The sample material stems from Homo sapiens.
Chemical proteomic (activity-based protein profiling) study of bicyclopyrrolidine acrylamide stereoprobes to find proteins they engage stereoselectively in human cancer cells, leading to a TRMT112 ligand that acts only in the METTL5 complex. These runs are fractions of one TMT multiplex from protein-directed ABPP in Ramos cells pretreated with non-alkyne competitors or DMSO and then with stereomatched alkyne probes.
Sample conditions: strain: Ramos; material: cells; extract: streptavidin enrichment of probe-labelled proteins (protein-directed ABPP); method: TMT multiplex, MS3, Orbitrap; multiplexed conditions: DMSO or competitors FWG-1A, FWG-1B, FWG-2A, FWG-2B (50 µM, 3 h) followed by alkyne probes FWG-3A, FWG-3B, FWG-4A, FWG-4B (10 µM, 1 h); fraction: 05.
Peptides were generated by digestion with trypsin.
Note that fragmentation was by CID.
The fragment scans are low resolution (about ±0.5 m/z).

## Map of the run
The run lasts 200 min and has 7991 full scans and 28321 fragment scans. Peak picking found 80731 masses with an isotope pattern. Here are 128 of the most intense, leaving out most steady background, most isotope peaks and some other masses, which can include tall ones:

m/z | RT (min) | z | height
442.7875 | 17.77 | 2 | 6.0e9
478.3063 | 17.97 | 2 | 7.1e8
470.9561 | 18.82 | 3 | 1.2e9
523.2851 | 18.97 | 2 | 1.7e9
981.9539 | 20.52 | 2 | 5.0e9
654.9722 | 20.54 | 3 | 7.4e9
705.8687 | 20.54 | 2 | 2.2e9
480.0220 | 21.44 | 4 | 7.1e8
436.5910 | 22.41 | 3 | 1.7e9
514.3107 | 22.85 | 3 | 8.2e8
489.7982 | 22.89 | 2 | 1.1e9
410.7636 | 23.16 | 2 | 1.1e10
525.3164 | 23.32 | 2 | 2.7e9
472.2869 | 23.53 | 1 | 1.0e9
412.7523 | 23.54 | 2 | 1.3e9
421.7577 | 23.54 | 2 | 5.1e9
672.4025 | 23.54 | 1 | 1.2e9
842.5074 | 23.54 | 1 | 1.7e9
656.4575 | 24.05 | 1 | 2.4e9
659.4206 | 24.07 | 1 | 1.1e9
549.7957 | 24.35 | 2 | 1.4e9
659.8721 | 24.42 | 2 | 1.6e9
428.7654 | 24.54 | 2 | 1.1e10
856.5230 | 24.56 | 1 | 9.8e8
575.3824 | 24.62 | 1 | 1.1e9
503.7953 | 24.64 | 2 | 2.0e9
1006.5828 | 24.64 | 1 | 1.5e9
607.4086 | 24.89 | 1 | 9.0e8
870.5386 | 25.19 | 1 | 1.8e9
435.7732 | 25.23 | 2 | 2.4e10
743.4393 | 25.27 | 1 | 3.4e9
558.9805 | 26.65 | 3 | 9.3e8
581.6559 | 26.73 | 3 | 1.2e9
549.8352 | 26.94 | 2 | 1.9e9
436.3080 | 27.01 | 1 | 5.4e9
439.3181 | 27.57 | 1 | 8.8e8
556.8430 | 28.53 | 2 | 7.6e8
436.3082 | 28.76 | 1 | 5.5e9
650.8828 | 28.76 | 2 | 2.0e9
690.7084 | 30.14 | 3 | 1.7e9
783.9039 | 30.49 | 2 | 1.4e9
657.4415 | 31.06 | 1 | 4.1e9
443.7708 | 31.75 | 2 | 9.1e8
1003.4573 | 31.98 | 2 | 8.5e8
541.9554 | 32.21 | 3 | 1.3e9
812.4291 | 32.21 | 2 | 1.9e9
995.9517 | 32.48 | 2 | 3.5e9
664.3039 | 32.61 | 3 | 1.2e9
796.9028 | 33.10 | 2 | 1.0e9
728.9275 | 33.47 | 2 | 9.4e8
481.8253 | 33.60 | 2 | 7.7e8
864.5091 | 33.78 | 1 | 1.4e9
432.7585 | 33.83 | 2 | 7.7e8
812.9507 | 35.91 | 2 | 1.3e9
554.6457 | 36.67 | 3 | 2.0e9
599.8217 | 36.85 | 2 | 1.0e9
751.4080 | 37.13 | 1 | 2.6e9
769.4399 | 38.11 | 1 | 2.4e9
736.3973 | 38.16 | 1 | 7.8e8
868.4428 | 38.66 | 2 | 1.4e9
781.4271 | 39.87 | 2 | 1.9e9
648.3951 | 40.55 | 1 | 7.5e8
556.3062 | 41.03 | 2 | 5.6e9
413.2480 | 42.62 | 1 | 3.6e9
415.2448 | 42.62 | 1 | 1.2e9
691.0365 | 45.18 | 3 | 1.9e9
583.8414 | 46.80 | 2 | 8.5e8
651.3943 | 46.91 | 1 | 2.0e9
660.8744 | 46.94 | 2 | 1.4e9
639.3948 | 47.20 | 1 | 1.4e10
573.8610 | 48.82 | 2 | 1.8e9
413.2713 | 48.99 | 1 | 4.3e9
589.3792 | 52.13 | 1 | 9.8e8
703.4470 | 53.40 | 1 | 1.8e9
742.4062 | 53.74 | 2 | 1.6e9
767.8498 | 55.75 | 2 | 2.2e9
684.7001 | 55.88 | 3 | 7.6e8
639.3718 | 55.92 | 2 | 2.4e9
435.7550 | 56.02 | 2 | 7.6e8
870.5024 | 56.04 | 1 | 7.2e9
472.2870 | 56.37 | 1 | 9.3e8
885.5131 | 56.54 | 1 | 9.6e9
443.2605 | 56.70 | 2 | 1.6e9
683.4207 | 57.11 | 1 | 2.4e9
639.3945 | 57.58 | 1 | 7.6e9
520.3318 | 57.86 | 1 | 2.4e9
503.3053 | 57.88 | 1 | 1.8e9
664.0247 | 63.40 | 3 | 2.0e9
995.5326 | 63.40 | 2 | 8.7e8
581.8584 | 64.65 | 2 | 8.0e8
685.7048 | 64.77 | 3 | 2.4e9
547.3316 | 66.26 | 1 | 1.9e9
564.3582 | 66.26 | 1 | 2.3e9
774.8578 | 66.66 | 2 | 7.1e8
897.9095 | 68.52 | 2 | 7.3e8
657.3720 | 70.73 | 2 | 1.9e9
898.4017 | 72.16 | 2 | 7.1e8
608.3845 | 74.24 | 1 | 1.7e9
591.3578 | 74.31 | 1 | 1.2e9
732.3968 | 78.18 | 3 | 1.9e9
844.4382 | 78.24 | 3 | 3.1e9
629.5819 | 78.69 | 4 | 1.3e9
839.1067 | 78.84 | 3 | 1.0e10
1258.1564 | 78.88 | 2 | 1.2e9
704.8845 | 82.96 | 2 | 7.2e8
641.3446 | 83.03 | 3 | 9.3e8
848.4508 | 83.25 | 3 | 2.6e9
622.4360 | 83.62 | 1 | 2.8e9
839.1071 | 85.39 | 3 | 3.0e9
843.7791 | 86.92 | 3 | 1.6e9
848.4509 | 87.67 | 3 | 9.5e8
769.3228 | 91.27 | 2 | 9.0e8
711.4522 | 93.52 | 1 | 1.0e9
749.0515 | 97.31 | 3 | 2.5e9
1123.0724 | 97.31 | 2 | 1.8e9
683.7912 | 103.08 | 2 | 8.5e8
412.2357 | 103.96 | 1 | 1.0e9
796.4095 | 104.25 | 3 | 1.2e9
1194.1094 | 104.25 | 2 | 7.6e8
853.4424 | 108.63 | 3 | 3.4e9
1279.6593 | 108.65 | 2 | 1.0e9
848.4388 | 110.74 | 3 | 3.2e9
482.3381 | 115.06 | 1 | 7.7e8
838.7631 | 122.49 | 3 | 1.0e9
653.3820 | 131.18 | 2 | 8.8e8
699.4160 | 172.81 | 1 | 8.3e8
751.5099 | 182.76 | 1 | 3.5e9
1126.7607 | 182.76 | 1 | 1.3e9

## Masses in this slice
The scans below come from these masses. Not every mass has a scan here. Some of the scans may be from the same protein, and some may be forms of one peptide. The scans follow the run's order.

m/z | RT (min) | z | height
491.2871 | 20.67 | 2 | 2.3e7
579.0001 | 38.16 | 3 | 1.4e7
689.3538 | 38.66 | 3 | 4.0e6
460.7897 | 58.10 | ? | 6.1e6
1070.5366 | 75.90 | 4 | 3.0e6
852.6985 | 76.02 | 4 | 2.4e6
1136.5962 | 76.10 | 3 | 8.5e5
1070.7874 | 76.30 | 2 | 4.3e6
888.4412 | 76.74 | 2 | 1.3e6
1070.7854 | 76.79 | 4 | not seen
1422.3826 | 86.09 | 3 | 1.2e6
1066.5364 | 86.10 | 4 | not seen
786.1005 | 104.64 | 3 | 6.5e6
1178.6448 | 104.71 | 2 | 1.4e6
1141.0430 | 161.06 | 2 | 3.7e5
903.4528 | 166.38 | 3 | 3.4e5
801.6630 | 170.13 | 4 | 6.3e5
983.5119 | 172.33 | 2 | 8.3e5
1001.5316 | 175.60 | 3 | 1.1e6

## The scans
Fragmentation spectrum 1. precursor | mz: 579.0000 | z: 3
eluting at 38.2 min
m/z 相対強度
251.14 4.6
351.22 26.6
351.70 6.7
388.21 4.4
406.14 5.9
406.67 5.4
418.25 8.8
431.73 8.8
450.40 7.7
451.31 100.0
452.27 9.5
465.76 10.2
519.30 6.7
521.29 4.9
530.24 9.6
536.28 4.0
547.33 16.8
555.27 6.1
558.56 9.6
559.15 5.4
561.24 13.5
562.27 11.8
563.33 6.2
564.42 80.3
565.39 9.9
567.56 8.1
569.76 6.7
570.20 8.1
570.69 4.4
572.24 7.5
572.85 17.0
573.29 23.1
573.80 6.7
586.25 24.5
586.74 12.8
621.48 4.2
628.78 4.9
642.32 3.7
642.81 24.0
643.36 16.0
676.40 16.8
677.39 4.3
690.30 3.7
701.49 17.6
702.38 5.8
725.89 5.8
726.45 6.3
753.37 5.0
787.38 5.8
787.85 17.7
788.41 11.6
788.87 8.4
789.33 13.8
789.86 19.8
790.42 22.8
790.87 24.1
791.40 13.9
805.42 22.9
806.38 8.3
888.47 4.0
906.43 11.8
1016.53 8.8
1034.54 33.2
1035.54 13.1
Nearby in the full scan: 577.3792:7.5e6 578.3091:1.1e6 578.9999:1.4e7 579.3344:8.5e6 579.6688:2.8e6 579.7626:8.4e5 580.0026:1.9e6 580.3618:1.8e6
Best match: (tmtpro)-IEEETQHLK(tmtpro)
Confidence: confident, 99%
Source protein: DNA replication ATP-dependent helicase/nuclease DNA2 (DNA2, P51530)
Matched peaks: 351.22 -> y3²⁺; 418.25 -> b1; 451.31 -> y1; 452.27 -> y1 M+1; 465.76 -> y5²⁺; 519.30 -> a2; 521.29 -> y6-H2O²⁺; 530.24 -> y6²⁺; 547.33 -> b2; 564.42 -> y2; 565.39 -> y2 M+1; 573.29 -> precursor-H2O³⁺; 642.81 -> b8²⁺; 676.40 -> b3; 677.39 -> b3 M+1; 701.49 -> y3; 702.38 -> y3 M+1; 787.38 -> b4-H2O; 805.42 -> b4; 806.38 -> b4 M+1; 888.47 -> b5-H2O; 906.43 -> b5; 1016.53 -> b6-H2O; 1034.54 -> b6; 1035.54 -> b6 M+1

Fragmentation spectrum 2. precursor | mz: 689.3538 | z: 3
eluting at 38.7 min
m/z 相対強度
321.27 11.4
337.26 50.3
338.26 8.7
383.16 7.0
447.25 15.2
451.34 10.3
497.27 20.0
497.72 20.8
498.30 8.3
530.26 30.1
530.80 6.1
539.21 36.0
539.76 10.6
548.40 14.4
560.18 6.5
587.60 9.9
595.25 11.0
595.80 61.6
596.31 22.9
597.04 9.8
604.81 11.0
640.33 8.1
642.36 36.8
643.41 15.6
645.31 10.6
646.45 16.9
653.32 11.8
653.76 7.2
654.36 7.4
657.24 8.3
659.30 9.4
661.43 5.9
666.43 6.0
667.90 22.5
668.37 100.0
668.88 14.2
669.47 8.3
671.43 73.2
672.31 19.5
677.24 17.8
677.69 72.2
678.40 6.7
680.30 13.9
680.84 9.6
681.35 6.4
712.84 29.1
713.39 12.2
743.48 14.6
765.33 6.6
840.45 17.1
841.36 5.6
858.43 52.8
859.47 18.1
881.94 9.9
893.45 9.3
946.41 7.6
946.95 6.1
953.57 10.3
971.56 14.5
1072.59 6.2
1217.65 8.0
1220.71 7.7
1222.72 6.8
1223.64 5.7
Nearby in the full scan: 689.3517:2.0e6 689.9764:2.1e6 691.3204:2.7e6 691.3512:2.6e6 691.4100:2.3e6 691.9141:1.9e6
Best match: (tmtpro)-AM(ox)NQQTTLDTPQLER
Confidence: probable, 90%
Source protein: E3 ubiquitin-protein ligase UBR5 (UBR5, O95071)
Matched peaks: 539.21 -> b7-H2O²⁺; 548.40 -> b7²⁺; 587.60 -> y10²⁺; 595.80 -> b8-H2O²⁺; 604.81 -> b8²⁺; 642.36 -> y5; 643.41 -> y5 M+1; 653.32 -> b9-H2O²⁺; 712.84 -> b10²⁺; 743.48 -> y6; 765.33 -> b4; 858.43 -> y7; 859.47 -> y7 M+1; 881.94 -> b13²⁺; 893.45 -> b5; 946.41 -> b14²⁺; 971.56 -> y8; 1072.59 -> y9

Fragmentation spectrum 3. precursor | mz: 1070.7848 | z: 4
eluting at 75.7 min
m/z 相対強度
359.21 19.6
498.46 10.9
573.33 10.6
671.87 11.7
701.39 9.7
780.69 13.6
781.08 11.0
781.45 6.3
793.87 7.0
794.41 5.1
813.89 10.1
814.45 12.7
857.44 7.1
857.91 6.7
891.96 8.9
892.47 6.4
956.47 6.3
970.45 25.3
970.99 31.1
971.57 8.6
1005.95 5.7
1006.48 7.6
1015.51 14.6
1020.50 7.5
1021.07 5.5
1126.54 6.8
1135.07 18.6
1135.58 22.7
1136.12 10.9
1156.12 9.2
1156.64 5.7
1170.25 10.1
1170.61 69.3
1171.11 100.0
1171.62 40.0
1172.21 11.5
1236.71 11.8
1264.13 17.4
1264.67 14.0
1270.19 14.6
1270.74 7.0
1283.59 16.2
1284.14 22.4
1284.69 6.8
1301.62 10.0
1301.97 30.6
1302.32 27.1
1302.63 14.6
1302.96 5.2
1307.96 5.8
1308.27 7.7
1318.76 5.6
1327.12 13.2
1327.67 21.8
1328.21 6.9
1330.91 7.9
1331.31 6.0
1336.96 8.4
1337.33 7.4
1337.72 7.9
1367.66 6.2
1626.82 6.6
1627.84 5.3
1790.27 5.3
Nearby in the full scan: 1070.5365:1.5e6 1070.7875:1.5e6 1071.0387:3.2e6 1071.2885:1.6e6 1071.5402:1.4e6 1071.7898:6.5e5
Best match: (tmtpro)-EK(tmtpro)EPSYPM(ox)PVQ(deam)ETQAPESPGENSEQALQTLSPR
Confidence: unlikely, 25%
Next best: (tmtpro)-EK(tmtpro)EPSYPM(ox)PVQETQAPESPGENSEQALQTLSPR via the M+1 peak [unlikely, 25%]; (tmtpro)-EK(tmtpro)EPSYPM(ox)PVQETQAPESPGENSEQ(deam)ALQTLSPR [unlikely, 15%]; (tmtpro)-EK(tmtpro)EPSYPM(ox)PVQETQAPESPGEN(deam)SEQALQTLSPR [unlikely, 10%]
Source protein: Mitochondrial antiviral-signaling protein (MAVS, Q7Z434), if the peptide is right
Matched peaks, assuming the first: 359.21 -> y3; 498.46 -> b3²⁺; 573.33 -> y5; 671.87 -> b6²⁺; 701.39 -> y6; 793.87 -> b8²⁺; 813.89 -> y15²⁺; 814.45 -> y7; 857.44 -> y16²⁺; 891.96 -> b10²⁺; 956.47 -> b11²⁺; 970.45 -> y18²⁺; 1006.48 -> y19²⁺; 1021.07 -> b12²⁺; 1135.58 -> b14²⁺; 1171.11 -> b15²⁺; 1284.14 -> b17²⁺; 1318.76 -> b18-H2O²⁺; 1327.67 -> b18²⁺; 1626.82 -> y15; 1627.84 -> y15 M+1; 1790.27 -> b27²⁺

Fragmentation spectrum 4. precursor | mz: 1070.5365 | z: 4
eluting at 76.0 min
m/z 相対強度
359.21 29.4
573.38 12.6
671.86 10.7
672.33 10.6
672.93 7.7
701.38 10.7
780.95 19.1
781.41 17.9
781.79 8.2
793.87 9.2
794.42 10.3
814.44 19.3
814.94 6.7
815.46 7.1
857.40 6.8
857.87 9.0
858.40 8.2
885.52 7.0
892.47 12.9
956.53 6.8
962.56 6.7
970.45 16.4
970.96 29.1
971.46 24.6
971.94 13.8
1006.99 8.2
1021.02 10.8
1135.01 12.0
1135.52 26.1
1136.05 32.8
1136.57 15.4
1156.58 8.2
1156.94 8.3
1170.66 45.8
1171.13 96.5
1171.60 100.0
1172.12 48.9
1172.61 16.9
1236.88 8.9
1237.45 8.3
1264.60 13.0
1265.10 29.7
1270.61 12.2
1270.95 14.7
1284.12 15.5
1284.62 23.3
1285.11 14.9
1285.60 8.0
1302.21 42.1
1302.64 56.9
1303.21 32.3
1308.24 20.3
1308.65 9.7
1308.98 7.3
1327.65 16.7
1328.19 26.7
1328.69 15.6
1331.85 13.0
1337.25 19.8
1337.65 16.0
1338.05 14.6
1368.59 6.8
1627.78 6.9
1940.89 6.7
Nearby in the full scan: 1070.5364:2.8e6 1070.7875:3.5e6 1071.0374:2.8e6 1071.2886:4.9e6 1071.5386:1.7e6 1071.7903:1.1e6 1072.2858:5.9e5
Best match: (tmtpro)-EK(tmtpro)EPSYPM(ox)PVQETQAPESPGENSEQALQTLSPR
Confidence: probable, 90%
Source protein: Mitochondrial antiviral-signaling protein (MAVS, Q7Z434)
Matched peaks: 359.21 -> y3; 573.38 -> y5; 671.86 -> b6²⁺; 701.38 -> y6; 794.42 -> b8²⁺; 814.44 -> y7; 857.87 -> y16²⁺; 885.52 -> y8; 892.47 -> b10²⁺; 970.96 -> y18²⁺; 1021.02 -> b12²⁺; 1135.52 -> b14²⁺; 1170.66 -> b15²⁺; 1284.12 -> b17²⁺; 1327.65 -> b18²⁺

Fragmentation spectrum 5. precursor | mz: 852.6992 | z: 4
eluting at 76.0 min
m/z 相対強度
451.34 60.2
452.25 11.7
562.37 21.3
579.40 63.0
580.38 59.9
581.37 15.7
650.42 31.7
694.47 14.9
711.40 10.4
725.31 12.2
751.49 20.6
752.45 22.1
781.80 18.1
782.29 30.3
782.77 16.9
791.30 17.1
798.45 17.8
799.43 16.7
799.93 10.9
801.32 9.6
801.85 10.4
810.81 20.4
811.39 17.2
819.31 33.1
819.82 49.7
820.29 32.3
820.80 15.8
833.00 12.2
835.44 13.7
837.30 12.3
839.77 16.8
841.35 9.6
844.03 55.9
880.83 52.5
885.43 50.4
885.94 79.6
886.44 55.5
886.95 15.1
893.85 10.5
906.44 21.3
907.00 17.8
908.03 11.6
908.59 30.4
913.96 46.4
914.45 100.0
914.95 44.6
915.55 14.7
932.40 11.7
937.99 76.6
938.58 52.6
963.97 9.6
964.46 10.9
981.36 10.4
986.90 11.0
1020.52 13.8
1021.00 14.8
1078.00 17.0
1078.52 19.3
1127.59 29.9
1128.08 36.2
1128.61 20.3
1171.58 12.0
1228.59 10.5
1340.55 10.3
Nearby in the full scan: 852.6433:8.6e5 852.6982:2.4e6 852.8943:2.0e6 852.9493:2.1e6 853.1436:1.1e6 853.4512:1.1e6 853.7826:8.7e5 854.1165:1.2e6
Best match: (tmtpro)-ASPEAASTPRDPIDVDLDVSNTTTAQK(tmtpro)
Confidence: confident, 99%
Source protein: a variant or close relative of Protein PML (PML, P29590)
Matched peaks: 451.34 -> y1; 452.25 -> y1 M+1; 562.37 -> y2-NH3; 579.40 -> y2; 650.42 -> y3; 694.47 -> b11²⁺; 751.49 -> y4; 799.93 -> b13²⁺; 835.44 -> y5-NH3; 906.44 -> b15²⁺ or y14²⁺; 964.46 -> b16²⁺; 1021.00 -> b17²⁺; 1078.52 -> b18²⁺; 1127.59 -> b19²⁺; 1171.58 -> b20²⁺; 1228.59 -> b21²⁺

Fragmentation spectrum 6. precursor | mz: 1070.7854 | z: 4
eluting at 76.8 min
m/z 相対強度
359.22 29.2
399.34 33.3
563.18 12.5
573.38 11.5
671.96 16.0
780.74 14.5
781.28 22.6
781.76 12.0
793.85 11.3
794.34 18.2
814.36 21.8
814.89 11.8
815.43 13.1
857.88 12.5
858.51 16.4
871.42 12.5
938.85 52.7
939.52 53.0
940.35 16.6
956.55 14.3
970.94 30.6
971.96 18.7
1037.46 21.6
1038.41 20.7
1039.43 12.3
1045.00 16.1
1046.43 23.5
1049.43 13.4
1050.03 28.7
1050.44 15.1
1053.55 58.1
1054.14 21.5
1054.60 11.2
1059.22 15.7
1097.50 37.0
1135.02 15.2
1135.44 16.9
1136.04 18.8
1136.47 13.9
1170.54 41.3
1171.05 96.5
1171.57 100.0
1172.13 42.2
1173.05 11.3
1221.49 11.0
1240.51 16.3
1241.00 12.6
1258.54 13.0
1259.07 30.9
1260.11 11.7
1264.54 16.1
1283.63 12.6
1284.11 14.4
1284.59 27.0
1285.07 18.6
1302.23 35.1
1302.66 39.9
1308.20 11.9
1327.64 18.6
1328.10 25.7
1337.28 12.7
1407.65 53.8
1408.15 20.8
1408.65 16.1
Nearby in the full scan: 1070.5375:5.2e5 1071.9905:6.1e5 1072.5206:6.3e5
Best match: (tmtpro)-EK(tmtpro)EPSYPM(ox)PVQETQAPESPGENSEQALQ(deam)TLSPR
Confidence: possible, 40%
Next best: (tmtpro)-EK(tmtpro)EPSYPM(ox)PVQETQAPESPGENSEQALQTLSPR via the M+1 peak [unlikely, 10%]; (tmtpro)-EK(tmtpro)EPSYPM(ox)PVQETQAPESPGEN(deam)SEQALQTLSPR [unlikely, 5%]
Source protein: Mitochondrial antiviral-signaling protein (MAVS, Q7Z434), if the peptide is right
Matched peaks, assuming the first: 359.22 -> y3; 573.38 -> y5; 671.96 -> b6²⁺; 793.85 -> b8²⁺; 814.36 -> y15²⁺; 857.88 -> y16²⁺; 970.94 -> y18²⁺; 1135.44 -> b14²⁺; 1171.05 -> b15²⁺; 1284.11 -> b17²⁺; 1327.64 -> y12-NH3 or b18²⁺

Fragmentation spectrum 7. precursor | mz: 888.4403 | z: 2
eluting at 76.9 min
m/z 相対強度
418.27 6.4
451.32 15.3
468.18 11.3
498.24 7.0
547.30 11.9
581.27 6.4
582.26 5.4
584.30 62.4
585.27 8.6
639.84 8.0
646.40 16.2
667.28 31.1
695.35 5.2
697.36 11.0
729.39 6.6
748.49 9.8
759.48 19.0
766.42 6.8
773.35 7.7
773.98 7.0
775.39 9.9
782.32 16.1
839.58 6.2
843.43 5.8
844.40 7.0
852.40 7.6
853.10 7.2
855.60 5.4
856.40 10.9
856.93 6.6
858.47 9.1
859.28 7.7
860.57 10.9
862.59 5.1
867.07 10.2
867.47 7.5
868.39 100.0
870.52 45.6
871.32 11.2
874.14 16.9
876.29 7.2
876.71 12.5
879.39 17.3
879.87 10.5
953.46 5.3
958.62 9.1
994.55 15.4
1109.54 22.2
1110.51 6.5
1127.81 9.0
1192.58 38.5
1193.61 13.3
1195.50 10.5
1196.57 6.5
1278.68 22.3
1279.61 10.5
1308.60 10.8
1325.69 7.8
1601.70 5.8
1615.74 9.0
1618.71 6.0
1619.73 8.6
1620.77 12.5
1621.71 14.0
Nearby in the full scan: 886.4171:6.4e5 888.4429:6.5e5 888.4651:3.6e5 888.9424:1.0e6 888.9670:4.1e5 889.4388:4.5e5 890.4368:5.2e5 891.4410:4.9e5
Best match: (tmtpro)-YLGQLDDSEFER
Confidence: confident, 99%
Source protein: Protein GUCD1 (GUCD1, Q96NT3)
Matched peaks: 451.32 -> y3; 468.18 -> b1; 581.27 -> b2; 667.28 -> y5; 748.49 -> b4-H2O; 766.42 -> b4; 782.32 -> y6; 862.59 -> b5-NH3; 994.55 -> b6; 1109.54 -> b7; 1110.51 -> b7 M+1; 1195.50 -> y10; 1196.57 -> b8; 1308.60 -> y11; 1325.69 -> b9; 1601.70 -> b11

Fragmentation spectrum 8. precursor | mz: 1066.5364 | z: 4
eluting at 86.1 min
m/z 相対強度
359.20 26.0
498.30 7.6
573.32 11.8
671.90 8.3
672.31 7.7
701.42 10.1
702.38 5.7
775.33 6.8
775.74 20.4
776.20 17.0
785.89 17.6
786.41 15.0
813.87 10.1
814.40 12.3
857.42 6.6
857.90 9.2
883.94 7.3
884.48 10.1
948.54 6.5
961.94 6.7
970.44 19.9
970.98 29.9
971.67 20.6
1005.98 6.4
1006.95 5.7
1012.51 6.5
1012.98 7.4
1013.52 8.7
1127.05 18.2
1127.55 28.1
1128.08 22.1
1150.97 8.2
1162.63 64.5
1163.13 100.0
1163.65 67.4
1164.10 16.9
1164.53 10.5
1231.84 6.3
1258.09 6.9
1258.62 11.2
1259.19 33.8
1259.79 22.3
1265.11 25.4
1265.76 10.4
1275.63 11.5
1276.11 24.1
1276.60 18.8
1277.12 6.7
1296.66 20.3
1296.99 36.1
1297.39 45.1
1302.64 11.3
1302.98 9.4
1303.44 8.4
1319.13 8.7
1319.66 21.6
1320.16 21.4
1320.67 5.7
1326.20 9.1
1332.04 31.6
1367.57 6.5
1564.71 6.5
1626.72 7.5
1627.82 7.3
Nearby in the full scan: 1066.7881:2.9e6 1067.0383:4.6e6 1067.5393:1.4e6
Relative to scan 4, the neutral mass is about 16.00 Da lighter. Shared peaks include that scan's b6²⁺, y3, y5, y6, y7 and y16²⁺. Shifted by that mass, divided by the ion's charge: that scan's b10²⁺ to 884.48, b14²⁺ to 1127.05, b17²⁺ to 1276.11, b18²⁺ to 1319.66.
Best match: (tmtpro)-EK(tmtpro)EPSYPMPVQETQAPESPGENSEQALQTLSPR
Confidence: confident, 99%
Source protein: Mitochondrial antiviral-signaling protein (MAVS, Q7Z434)
Matched peaks: 359.20 -> y3; 573.32 -> y5; 671.90 -> b6²⁺; 701.42 -> y6; 702.38 -> y6 M+1; 785.89 -> b8²⁺; 813.87 -> y15²⁺; 814.40 -> y7; 857.90 -> y16²⁺; 884.48 -> b10²⁺; 970.44 -> y18²⁺; 1005.98 -> y19²⁺; 1012.51 -> b12²⁺; 1013.52 -> y9; 1127.05 -> b14²⁺; 1162.63 -> b15²⁺ or b5-NH3; 1276.11 -> b17²⁺; 1319.66 -> b18²⁺; 1367.57 -> b19²⁺; 1626.72 -> y15; 1627.82 -> y15 M+1

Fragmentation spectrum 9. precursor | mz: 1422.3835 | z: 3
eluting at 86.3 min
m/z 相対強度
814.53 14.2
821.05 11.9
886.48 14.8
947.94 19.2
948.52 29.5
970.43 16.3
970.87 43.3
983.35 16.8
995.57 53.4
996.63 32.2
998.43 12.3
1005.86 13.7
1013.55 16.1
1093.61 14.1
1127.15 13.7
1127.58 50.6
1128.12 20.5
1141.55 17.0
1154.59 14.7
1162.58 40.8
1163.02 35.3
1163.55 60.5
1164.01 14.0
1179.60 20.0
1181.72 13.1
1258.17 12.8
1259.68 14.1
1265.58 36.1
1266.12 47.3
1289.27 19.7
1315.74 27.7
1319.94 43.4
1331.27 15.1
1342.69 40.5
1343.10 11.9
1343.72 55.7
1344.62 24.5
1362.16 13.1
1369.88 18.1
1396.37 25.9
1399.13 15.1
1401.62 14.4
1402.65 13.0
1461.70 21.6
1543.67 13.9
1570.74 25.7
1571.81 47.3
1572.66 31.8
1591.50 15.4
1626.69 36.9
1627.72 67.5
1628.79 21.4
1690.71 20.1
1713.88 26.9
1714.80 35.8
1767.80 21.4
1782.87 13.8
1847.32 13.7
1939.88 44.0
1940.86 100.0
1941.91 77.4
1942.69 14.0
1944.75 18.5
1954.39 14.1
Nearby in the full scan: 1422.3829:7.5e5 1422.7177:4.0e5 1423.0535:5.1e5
Best match: (tmtpro)-EK(tmtpro)EPSYPMPVQETQAPESPGENSEQALQTLSPR via the M+2 peak
Confidence: probable, 85%
Source protein: Mitochondrial antiviral-signaling protein (MAVS, Q7Z434)
Matched peaks: 814.53 -> y7; 947.94 -> b11²⁺; 970.87 -> y18²⁺; 995.57 -> b3; 996.63 -> b3 M+1; 1005.86 -> y19²⁺; 1013.55 -> y9; 1127.58 -> b14²⁺; 1163.02 -> b15²⁺; 1179.60 -> b5; 1342.69 -> b6; 1343.72 -> y12; 1344.62 -> y12 M+1; 1396.37 -> b20²⁺; 1461.70 -> y27²⁺; 1570.74 -> b8; 1626.69 -> y15; 1713.88 -> y16; 1939.88 -> y18

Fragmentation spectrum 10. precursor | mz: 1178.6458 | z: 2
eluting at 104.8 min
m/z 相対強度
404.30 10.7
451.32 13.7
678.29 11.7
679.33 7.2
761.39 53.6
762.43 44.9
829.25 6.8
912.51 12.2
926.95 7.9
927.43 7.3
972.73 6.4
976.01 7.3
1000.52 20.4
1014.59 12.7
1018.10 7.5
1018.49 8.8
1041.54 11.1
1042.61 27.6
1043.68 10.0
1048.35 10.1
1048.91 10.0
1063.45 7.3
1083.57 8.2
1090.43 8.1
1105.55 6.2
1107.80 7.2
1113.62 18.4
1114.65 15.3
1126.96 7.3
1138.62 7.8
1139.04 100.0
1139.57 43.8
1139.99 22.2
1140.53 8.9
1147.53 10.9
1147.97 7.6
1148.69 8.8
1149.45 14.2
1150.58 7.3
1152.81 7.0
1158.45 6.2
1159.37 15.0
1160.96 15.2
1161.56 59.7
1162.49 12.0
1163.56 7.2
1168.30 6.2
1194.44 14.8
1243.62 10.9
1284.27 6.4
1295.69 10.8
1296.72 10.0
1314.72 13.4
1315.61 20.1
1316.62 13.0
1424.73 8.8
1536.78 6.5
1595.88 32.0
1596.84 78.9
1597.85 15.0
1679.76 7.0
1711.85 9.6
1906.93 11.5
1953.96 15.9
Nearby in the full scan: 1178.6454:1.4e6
Best match: (tmtpro)-VLEDPAIASDESFGAVK(tmtpro)
Confidence: confident, 99%
Source protein: NAD kinase (NADK, O95544)
Matched peaks: 404.30 -> b1; 451.32 -> y1; 678.29 -> y4; 761.39 -> b4; 912.51 -> y6; 1014.59 -> a7; 1041.54 -> y7; 1042.61 -> b7; 1043.68 -> b7 M+1; 1113.62 -> b8; 1114.65 -> b8 M+1; 1138.62 -> y8-H2O; 1139.57 -> y8-NH3; 1243.62 -> y9; 1314.72 -> y10; 1315.61 -> b10; 1316.62 -> b10 M+1; 1595.88 -> y13

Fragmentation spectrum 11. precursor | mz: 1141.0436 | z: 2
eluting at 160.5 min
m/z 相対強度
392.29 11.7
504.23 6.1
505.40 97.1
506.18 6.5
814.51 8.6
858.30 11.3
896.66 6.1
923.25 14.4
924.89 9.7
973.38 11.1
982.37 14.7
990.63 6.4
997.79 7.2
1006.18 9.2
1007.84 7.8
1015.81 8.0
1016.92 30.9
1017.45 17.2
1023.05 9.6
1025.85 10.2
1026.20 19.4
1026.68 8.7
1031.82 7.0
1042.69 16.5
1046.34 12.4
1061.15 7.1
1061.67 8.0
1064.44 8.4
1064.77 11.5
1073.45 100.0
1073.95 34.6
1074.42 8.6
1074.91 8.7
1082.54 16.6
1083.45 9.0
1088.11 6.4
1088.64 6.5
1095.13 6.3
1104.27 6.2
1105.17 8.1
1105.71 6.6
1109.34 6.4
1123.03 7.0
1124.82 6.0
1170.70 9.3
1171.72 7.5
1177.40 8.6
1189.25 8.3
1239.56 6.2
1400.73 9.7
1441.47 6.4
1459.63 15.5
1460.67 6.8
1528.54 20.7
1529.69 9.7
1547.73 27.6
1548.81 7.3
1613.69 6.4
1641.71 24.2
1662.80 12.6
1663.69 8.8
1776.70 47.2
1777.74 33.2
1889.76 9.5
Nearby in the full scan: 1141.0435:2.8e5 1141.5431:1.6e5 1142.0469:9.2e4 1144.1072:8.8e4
Best match: (tmtpro)-SLPPDDIQDDFDWDSIV
Confidence: confident, 98%
Source protein: Forkhead box protein J3 (FOXJ3, Q9UPW0)
Matched peaks: 392.29 -> b1; 505.40 -> b2; 814.51 -> b5; 1042.69 -> b7; 1170.70 -> b8; 1171.72 -> b8 M+1; 1239.56 -> y10; 1400.73 -> b10; 1547.73 -> b11; 1548.81 -> b11 M+1; 1662.80 -> b12; 1663.69 -> b12 M+1; 1776.70 -> y15; 1777.74 -> y15 M+1; 1889.76 -> y16

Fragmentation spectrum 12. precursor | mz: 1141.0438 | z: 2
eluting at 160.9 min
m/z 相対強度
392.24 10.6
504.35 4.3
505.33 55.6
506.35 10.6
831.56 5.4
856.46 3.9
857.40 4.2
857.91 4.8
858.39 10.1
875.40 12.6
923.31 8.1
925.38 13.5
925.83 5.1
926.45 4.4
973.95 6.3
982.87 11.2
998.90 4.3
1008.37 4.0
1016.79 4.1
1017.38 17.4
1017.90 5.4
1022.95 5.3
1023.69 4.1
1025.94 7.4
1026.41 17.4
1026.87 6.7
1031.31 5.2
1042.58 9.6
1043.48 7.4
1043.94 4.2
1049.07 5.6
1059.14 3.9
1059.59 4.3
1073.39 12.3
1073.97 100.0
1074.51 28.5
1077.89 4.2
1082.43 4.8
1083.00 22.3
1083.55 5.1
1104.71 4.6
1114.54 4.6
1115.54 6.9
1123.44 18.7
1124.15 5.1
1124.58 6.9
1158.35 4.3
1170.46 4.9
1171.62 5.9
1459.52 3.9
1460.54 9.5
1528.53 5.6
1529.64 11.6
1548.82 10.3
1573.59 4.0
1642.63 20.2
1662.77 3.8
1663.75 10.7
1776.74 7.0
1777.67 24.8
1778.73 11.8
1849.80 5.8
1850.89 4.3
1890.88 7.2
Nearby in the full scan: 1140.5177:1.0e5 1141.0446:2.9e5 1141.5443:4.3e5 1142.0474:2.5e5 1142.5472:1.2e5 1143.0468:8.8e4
Same precursor as scan 11 and at about the same time. Recurring here: that scan's b1, b2, b7, b8 and y15.
Best match: (tmtpro)-SLPPDDIQDDFDWDSIV
Confidence: probable, 90%
Source protein: Forkhead box protein J3 (FOXJ3, Q9UPW0)
Matched peaks: 392.24 -> b1; 505.33 -> b2; 506.35 -> b2 M+1; 1042.58 -> b7; 1043.48 -> b7 M+1; 1170.46 -> b8; 1529.64 -> b11-H2O; 1776.74 -> y15

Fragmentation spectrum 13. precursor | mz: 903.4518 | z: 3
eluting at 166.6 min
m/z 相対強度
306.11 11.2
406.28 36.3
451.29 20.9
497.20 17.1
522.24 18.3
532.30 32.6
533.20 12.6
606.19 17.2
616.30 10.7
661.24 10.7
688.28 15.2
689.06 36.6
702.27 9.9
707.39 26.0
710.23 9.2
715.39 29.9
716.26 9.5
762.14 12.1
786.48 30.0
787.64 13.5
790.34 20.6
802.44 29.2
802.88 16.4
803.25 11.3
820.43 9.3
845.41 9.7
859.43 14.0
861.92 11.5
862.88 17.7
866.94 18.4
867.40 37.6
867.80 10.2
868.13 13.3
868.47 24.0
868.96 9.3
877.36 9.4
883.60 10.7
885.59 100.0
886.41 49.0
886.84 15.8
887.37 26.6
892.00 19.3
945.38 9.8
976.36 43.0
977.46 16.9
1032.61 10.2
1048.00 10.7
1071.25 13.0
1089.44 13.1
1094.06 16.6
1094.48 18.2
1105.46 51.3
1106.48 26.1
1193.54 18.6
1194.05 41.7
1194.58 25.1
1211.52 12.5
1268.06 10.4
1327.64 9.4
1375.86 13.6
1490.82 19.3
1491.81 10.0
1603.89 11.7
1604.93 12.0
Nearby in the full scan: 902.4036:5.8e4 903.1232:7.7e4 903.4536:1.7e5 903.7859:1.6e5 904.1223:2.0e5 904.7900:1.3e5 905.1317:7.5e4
Best match: (tmtpro)-TPLVAVFDDLDIEADEEDELR
Confidence: confident, 99%
Source protein: Ubiquitin carboxyl-terminal hydrolase 33 (USP33, Q8TEY7)
Matched peaks: 406.28 -> b1; 532.30 -> y4; 533.20 -> y4 M+1; 616.30 -> b3; 661.24 -> y5; 688.28 -> b10²⁺; 715.39 -> b4; 716.26 -> b4 M+1; 786.48 -> b5; 787.64 -> b5 M+1; 790.34 -> y6; 802.44 -> b12²⁺; 867.40 -> b13²⁺; 885.59 -> b6; 886.41 -> b6 M+1; 976.36 -> y8; 977.46 -> y8 M+1; 1032.61 -> b7; 1094.48 -> y19-H2O²⁺; 1105.46 -> y9; 1106.48 -> y9 M+1; 1375.86 -> b10; 1490.82 -> b11; 1491.81 -> b11 M+1; 1603.89 -> b12; 1604.93 -> b12 M+1

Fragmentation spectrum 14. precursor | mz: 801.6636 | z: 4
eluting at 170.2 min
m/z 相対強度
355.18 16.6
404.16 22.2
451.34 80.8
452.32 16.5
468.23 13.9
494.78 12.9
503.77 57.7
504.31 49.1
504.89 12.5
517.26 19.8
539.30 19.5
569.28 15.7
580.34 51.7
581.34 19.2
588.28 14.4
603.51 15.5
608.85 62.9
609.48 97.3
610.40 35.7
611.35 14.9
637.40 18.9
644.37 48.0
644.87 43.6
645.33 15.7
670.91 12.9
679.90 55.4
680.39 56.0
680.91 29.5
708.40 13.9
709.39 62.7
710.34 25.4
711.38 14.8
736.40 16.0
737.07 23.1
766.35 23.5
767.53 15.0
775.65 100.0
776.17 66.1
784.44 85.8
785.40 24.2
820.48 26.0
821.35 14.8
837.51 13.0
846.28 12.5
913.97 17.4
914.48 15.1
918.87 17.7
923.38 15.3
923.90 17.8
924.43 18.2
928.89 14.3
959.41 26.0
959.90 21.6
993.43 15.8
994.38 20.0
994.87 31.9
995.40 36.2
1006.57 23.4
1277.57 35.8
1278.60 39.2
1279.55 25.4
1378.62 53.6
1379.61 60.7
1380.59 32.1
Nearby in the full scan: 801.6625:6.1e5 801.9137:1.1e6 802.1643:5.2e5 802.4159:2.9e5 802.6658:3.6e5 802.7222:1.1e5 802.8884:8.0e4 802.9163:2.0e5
Best match: (ac)-M(ox)DVLAEEFGNLTPEQLAAPIPTVEEK(tmtpro)
Confidence: confident, 99%
Source protein: DNA-directed RNA polymerase III subunit RPC2 (POLR3B, Q9NW08)
Matched peaks: 355.18 -> y3²⁺; 404.16 -> b3; 451.34 -> y1; 452.32 -> y1 M+1; 503.77 -> y6²⁺; 517.26 -> b4; 580.34 -> y2; 581.34 -> y2 M+1; 588.28 -> b5; 608.85 -> y8²⁺; 644.37 -> y9²⁺; 679.90 -> y10²⁺; 709.39 -> y3; 710.34 -> y3 M+1; 736.40 -> y11²⁺; 846.28 -> b7; 914.48 -> b16-H2O²⁺; 923.90 -> b16²⁺; 959.41 -> b17²⁺; 993.43 -> b8; 994.87 -> b18²⁺; 1006.57 -> y6; 1277.57 -> b11; 1378.62 -> b12

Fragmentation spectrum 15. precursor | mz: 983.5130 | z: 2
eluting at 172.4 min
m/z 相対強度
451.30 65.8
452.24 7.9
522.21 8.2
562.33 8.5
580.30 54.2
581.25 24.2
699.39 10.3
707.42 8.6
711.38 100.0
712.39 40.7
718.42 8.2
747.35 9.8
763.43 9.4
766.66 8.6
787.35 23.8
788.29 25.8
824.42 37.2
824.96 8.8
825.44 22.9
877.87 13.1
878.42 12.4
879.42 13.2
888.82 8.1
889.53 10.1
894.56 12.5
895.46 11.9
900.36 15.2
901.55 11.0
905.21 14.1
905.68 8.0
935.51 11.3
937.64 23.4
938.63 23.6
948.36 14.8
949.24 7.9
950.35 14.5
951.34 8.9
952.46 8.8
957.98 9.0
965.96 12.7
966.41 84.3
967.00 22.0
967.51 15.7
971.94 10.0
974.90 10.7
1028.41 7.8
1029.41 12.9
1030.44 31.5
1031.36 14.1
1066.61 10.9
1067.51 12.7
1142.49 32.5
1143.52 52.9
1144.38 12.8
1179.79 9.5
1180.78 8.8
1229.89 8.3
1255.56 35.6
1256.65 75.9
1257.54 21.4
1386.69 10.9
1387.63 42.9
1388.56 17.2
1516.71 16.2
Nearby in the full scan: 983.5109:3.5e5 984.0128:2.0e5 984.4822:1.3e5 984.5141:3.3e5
Best match: (ac)-MEQLNELELLMEK(tmtpro)
Confidence: confident, 99%
Source protein: DNA replication ATP-dependent helicase/nuclease DNA2 (DNA2, P51530)
Matched peaks: 451.30 -> y1; 452.24 -> y1 M+1; 562.33 -> y2-H2O; 580.30 -> y2; 581.25 -> y2 M+1; 711.38 -> y3; 712.39 -> y3 M+1; 787.35 -> b6; 824.42 -> y4; 900.36 -> b7; 901.55 -> b7 M+1; 937.64 -> y5; 1029.41 -> b8; 1066.61 -> y6; 1142.49 -> b9; 1179.79 -> y7; 1180.78 -> y7 M+1; 1255.56 -> b10; 1386.69 -> b11

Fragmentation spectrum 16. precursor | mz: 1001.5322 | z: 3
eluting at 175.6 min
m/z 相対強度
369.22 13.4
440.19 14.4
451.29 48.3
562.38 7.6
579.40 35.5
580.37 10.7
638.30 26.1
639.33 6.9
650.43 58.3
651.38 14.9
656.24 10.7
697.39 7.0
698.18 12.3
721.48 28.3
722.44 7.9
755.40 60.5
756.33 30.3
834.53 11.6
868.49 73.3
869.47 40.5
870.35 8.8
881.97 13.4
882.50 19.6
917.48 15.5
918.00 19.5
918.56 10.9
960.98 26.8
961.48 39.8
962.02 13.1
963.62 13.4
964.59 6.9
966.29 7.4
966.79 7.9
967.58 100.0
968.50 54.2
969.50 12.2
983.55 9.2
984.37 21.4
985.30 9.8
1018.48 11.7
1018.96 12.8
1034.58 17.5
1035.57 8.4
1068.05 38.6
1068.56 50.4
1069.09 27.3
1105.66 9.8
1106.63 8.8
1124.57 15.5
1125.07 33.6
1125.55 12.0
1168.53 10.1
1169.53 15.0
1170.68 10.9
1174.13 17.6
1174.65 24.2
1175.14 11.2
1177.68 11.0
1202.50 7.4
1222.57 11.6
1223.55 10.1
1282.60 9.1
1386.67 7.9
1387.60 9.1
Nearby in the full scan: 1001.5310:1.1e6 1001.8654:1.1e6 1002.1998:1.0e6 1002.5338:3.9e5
Best match: (ac)-AAIAASEVLVDSAEEGSLAAAAELAAQK(tmtpro)
Confidence: confident, 99%
Source protein: Pre-mRNA-splicing factor SYF2 (SYF2, O95926)
Matched peaks: 369.22 -> b4; 440.19 -> b5; 451.29 -> y1; 562.38 -> y2-NH3; 579.40 -> y2; 580.37 -> y2 M+1; 638.30 -> b7-H2O; 639.33 -> b7-H2O M+1; 650.43 -> y3; 651.38 -> y3 M+1; 656.24 -> b7; 721.48 -> y4; 722.44 -> y4 M+1; 755.40 -> b8; 756.33 -> b8 M+1; 834.53 -> y5; 868.49 -> b9; 869.47 -> b9 M+1; 881.97 -> y15²⁺; 917.48 -> y16²⁺; 961.48 -> y17²⁺; 963.62 -> y6; 964.59 -> y6 M+1; 967.58 -> b10; 968.50 -> b10 M+1; 1018.96 -> y18²⁺; 1034.58 -> y7; 1035.57 -> y7 M+1; 1068.56 -> y19²⁺; 1105.66 -> y8; 1125.07 -> y20²⁺; 1169.53 -> b12; 1170.68 -> b12 M+1; 1174.13 -> y21²⁺; 1222.57 -> b13-H2O; 1223.55 -> b13-H2O M+1; 1282.60 -> y23²⁺

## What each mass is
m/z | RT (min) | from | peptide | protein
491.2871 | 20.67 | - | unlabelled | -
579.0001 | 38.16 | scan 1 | (tmtpro)-IEEETQHLK(tmtpro) | DNA2
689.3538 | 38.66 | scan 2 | (tmtpro)-AM(ox)NQQTTLDTPQLER | UBR5
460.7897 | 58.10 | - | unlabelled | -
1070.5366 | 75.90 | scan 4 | (tmtpro)-EK(tmtpro)EPSYPM(ox)PVQETQAPESPGENSEQALQTLSPR | MAVS
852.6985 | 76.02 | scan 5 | (tmtpro)-ASPEAASTPRDPIDVDLDVSNTTTAQK(tmtpro) | a variant or close relative of PML
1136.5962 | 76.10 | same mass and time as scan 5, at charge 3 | (tmtpro)-ASPEAASTPRDPIDVDLDVSNTTTAQK(tmtpro) | a variant or close relative of PML
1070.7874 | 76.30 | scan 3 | (tmtpro)-EK(tmtpro)EPSYPM(ox)PVQ(deam)ETQAPESPGENSEQALQTLSPR (only a guess) | MAVS, if the peptide is right
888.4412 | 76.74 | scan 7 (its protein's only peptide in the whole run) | (tmtpro)-YLGQLDDSEFER | GUCD1 (rests on one peptide)
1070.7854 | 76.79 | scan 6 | (tmtpro)-EK(tmtpro)EPSYPM(ox)PVQETQAPESPGENSEQALQ(deam)TLSPR (only a guess) | MAVS, if the peptide is right
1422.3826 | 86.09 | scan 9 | (tmtpro)-EK(tmtpro)EPSYPMPVQETQAPESPGENSEQALQTLSPR via the M+2 peak | MAVS
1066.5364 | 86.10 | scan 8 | (tmtpro)-EK(tmtpro)EPSYPMPVQETQAPESPGENSEQALQTLSPR | MAVS
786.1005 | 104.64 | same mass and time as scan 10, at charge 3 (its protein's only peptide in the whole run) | (tmtpro)-VLEDPAIASDESFGAVK(tmtpro) | NADK (rests on one peptide)
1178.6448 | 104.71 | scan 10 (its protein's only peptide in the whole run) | (tmtpro)-VLEDPAIASDESFGAVK(tmtpro) | NADK (rests on one peptide)
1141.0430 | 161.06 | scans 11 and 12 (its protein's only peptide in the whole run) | (tmtpro)-SLPPDDIQDDFDWDSIV | FOXJ3 (rests on one peptide)
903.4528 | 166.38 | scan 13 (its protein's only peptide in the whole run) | (tmtpro)-TPLVAVFDDLDIEADEEDELR | USP33 (rests on one peptide)
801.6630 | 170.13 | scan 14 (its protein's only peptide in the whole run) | (ac)-M(ox)DVLAEEFGNLTPEQLAAPIPTVEEK(tmtpro) | POLR3B (rests on one peptide)
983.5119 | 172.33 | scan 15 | (ac)-MEQLNELELLMEK(tmtpro) | DNA2
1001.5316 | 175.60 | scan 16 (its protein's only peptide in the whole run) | (ac)-AAIAASEVLVDSAEEGSLAAAAELAAQK(tmtpro) | SYF2 (rests on one peptide)

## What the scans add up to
- Scans 1 and 15: 2 peptides of DNA replication ATP-dependent helicase/nuclease DNA2 (DNA2, P51530). These scans cover residues 1-13 and 426-434 of its 1060 residues.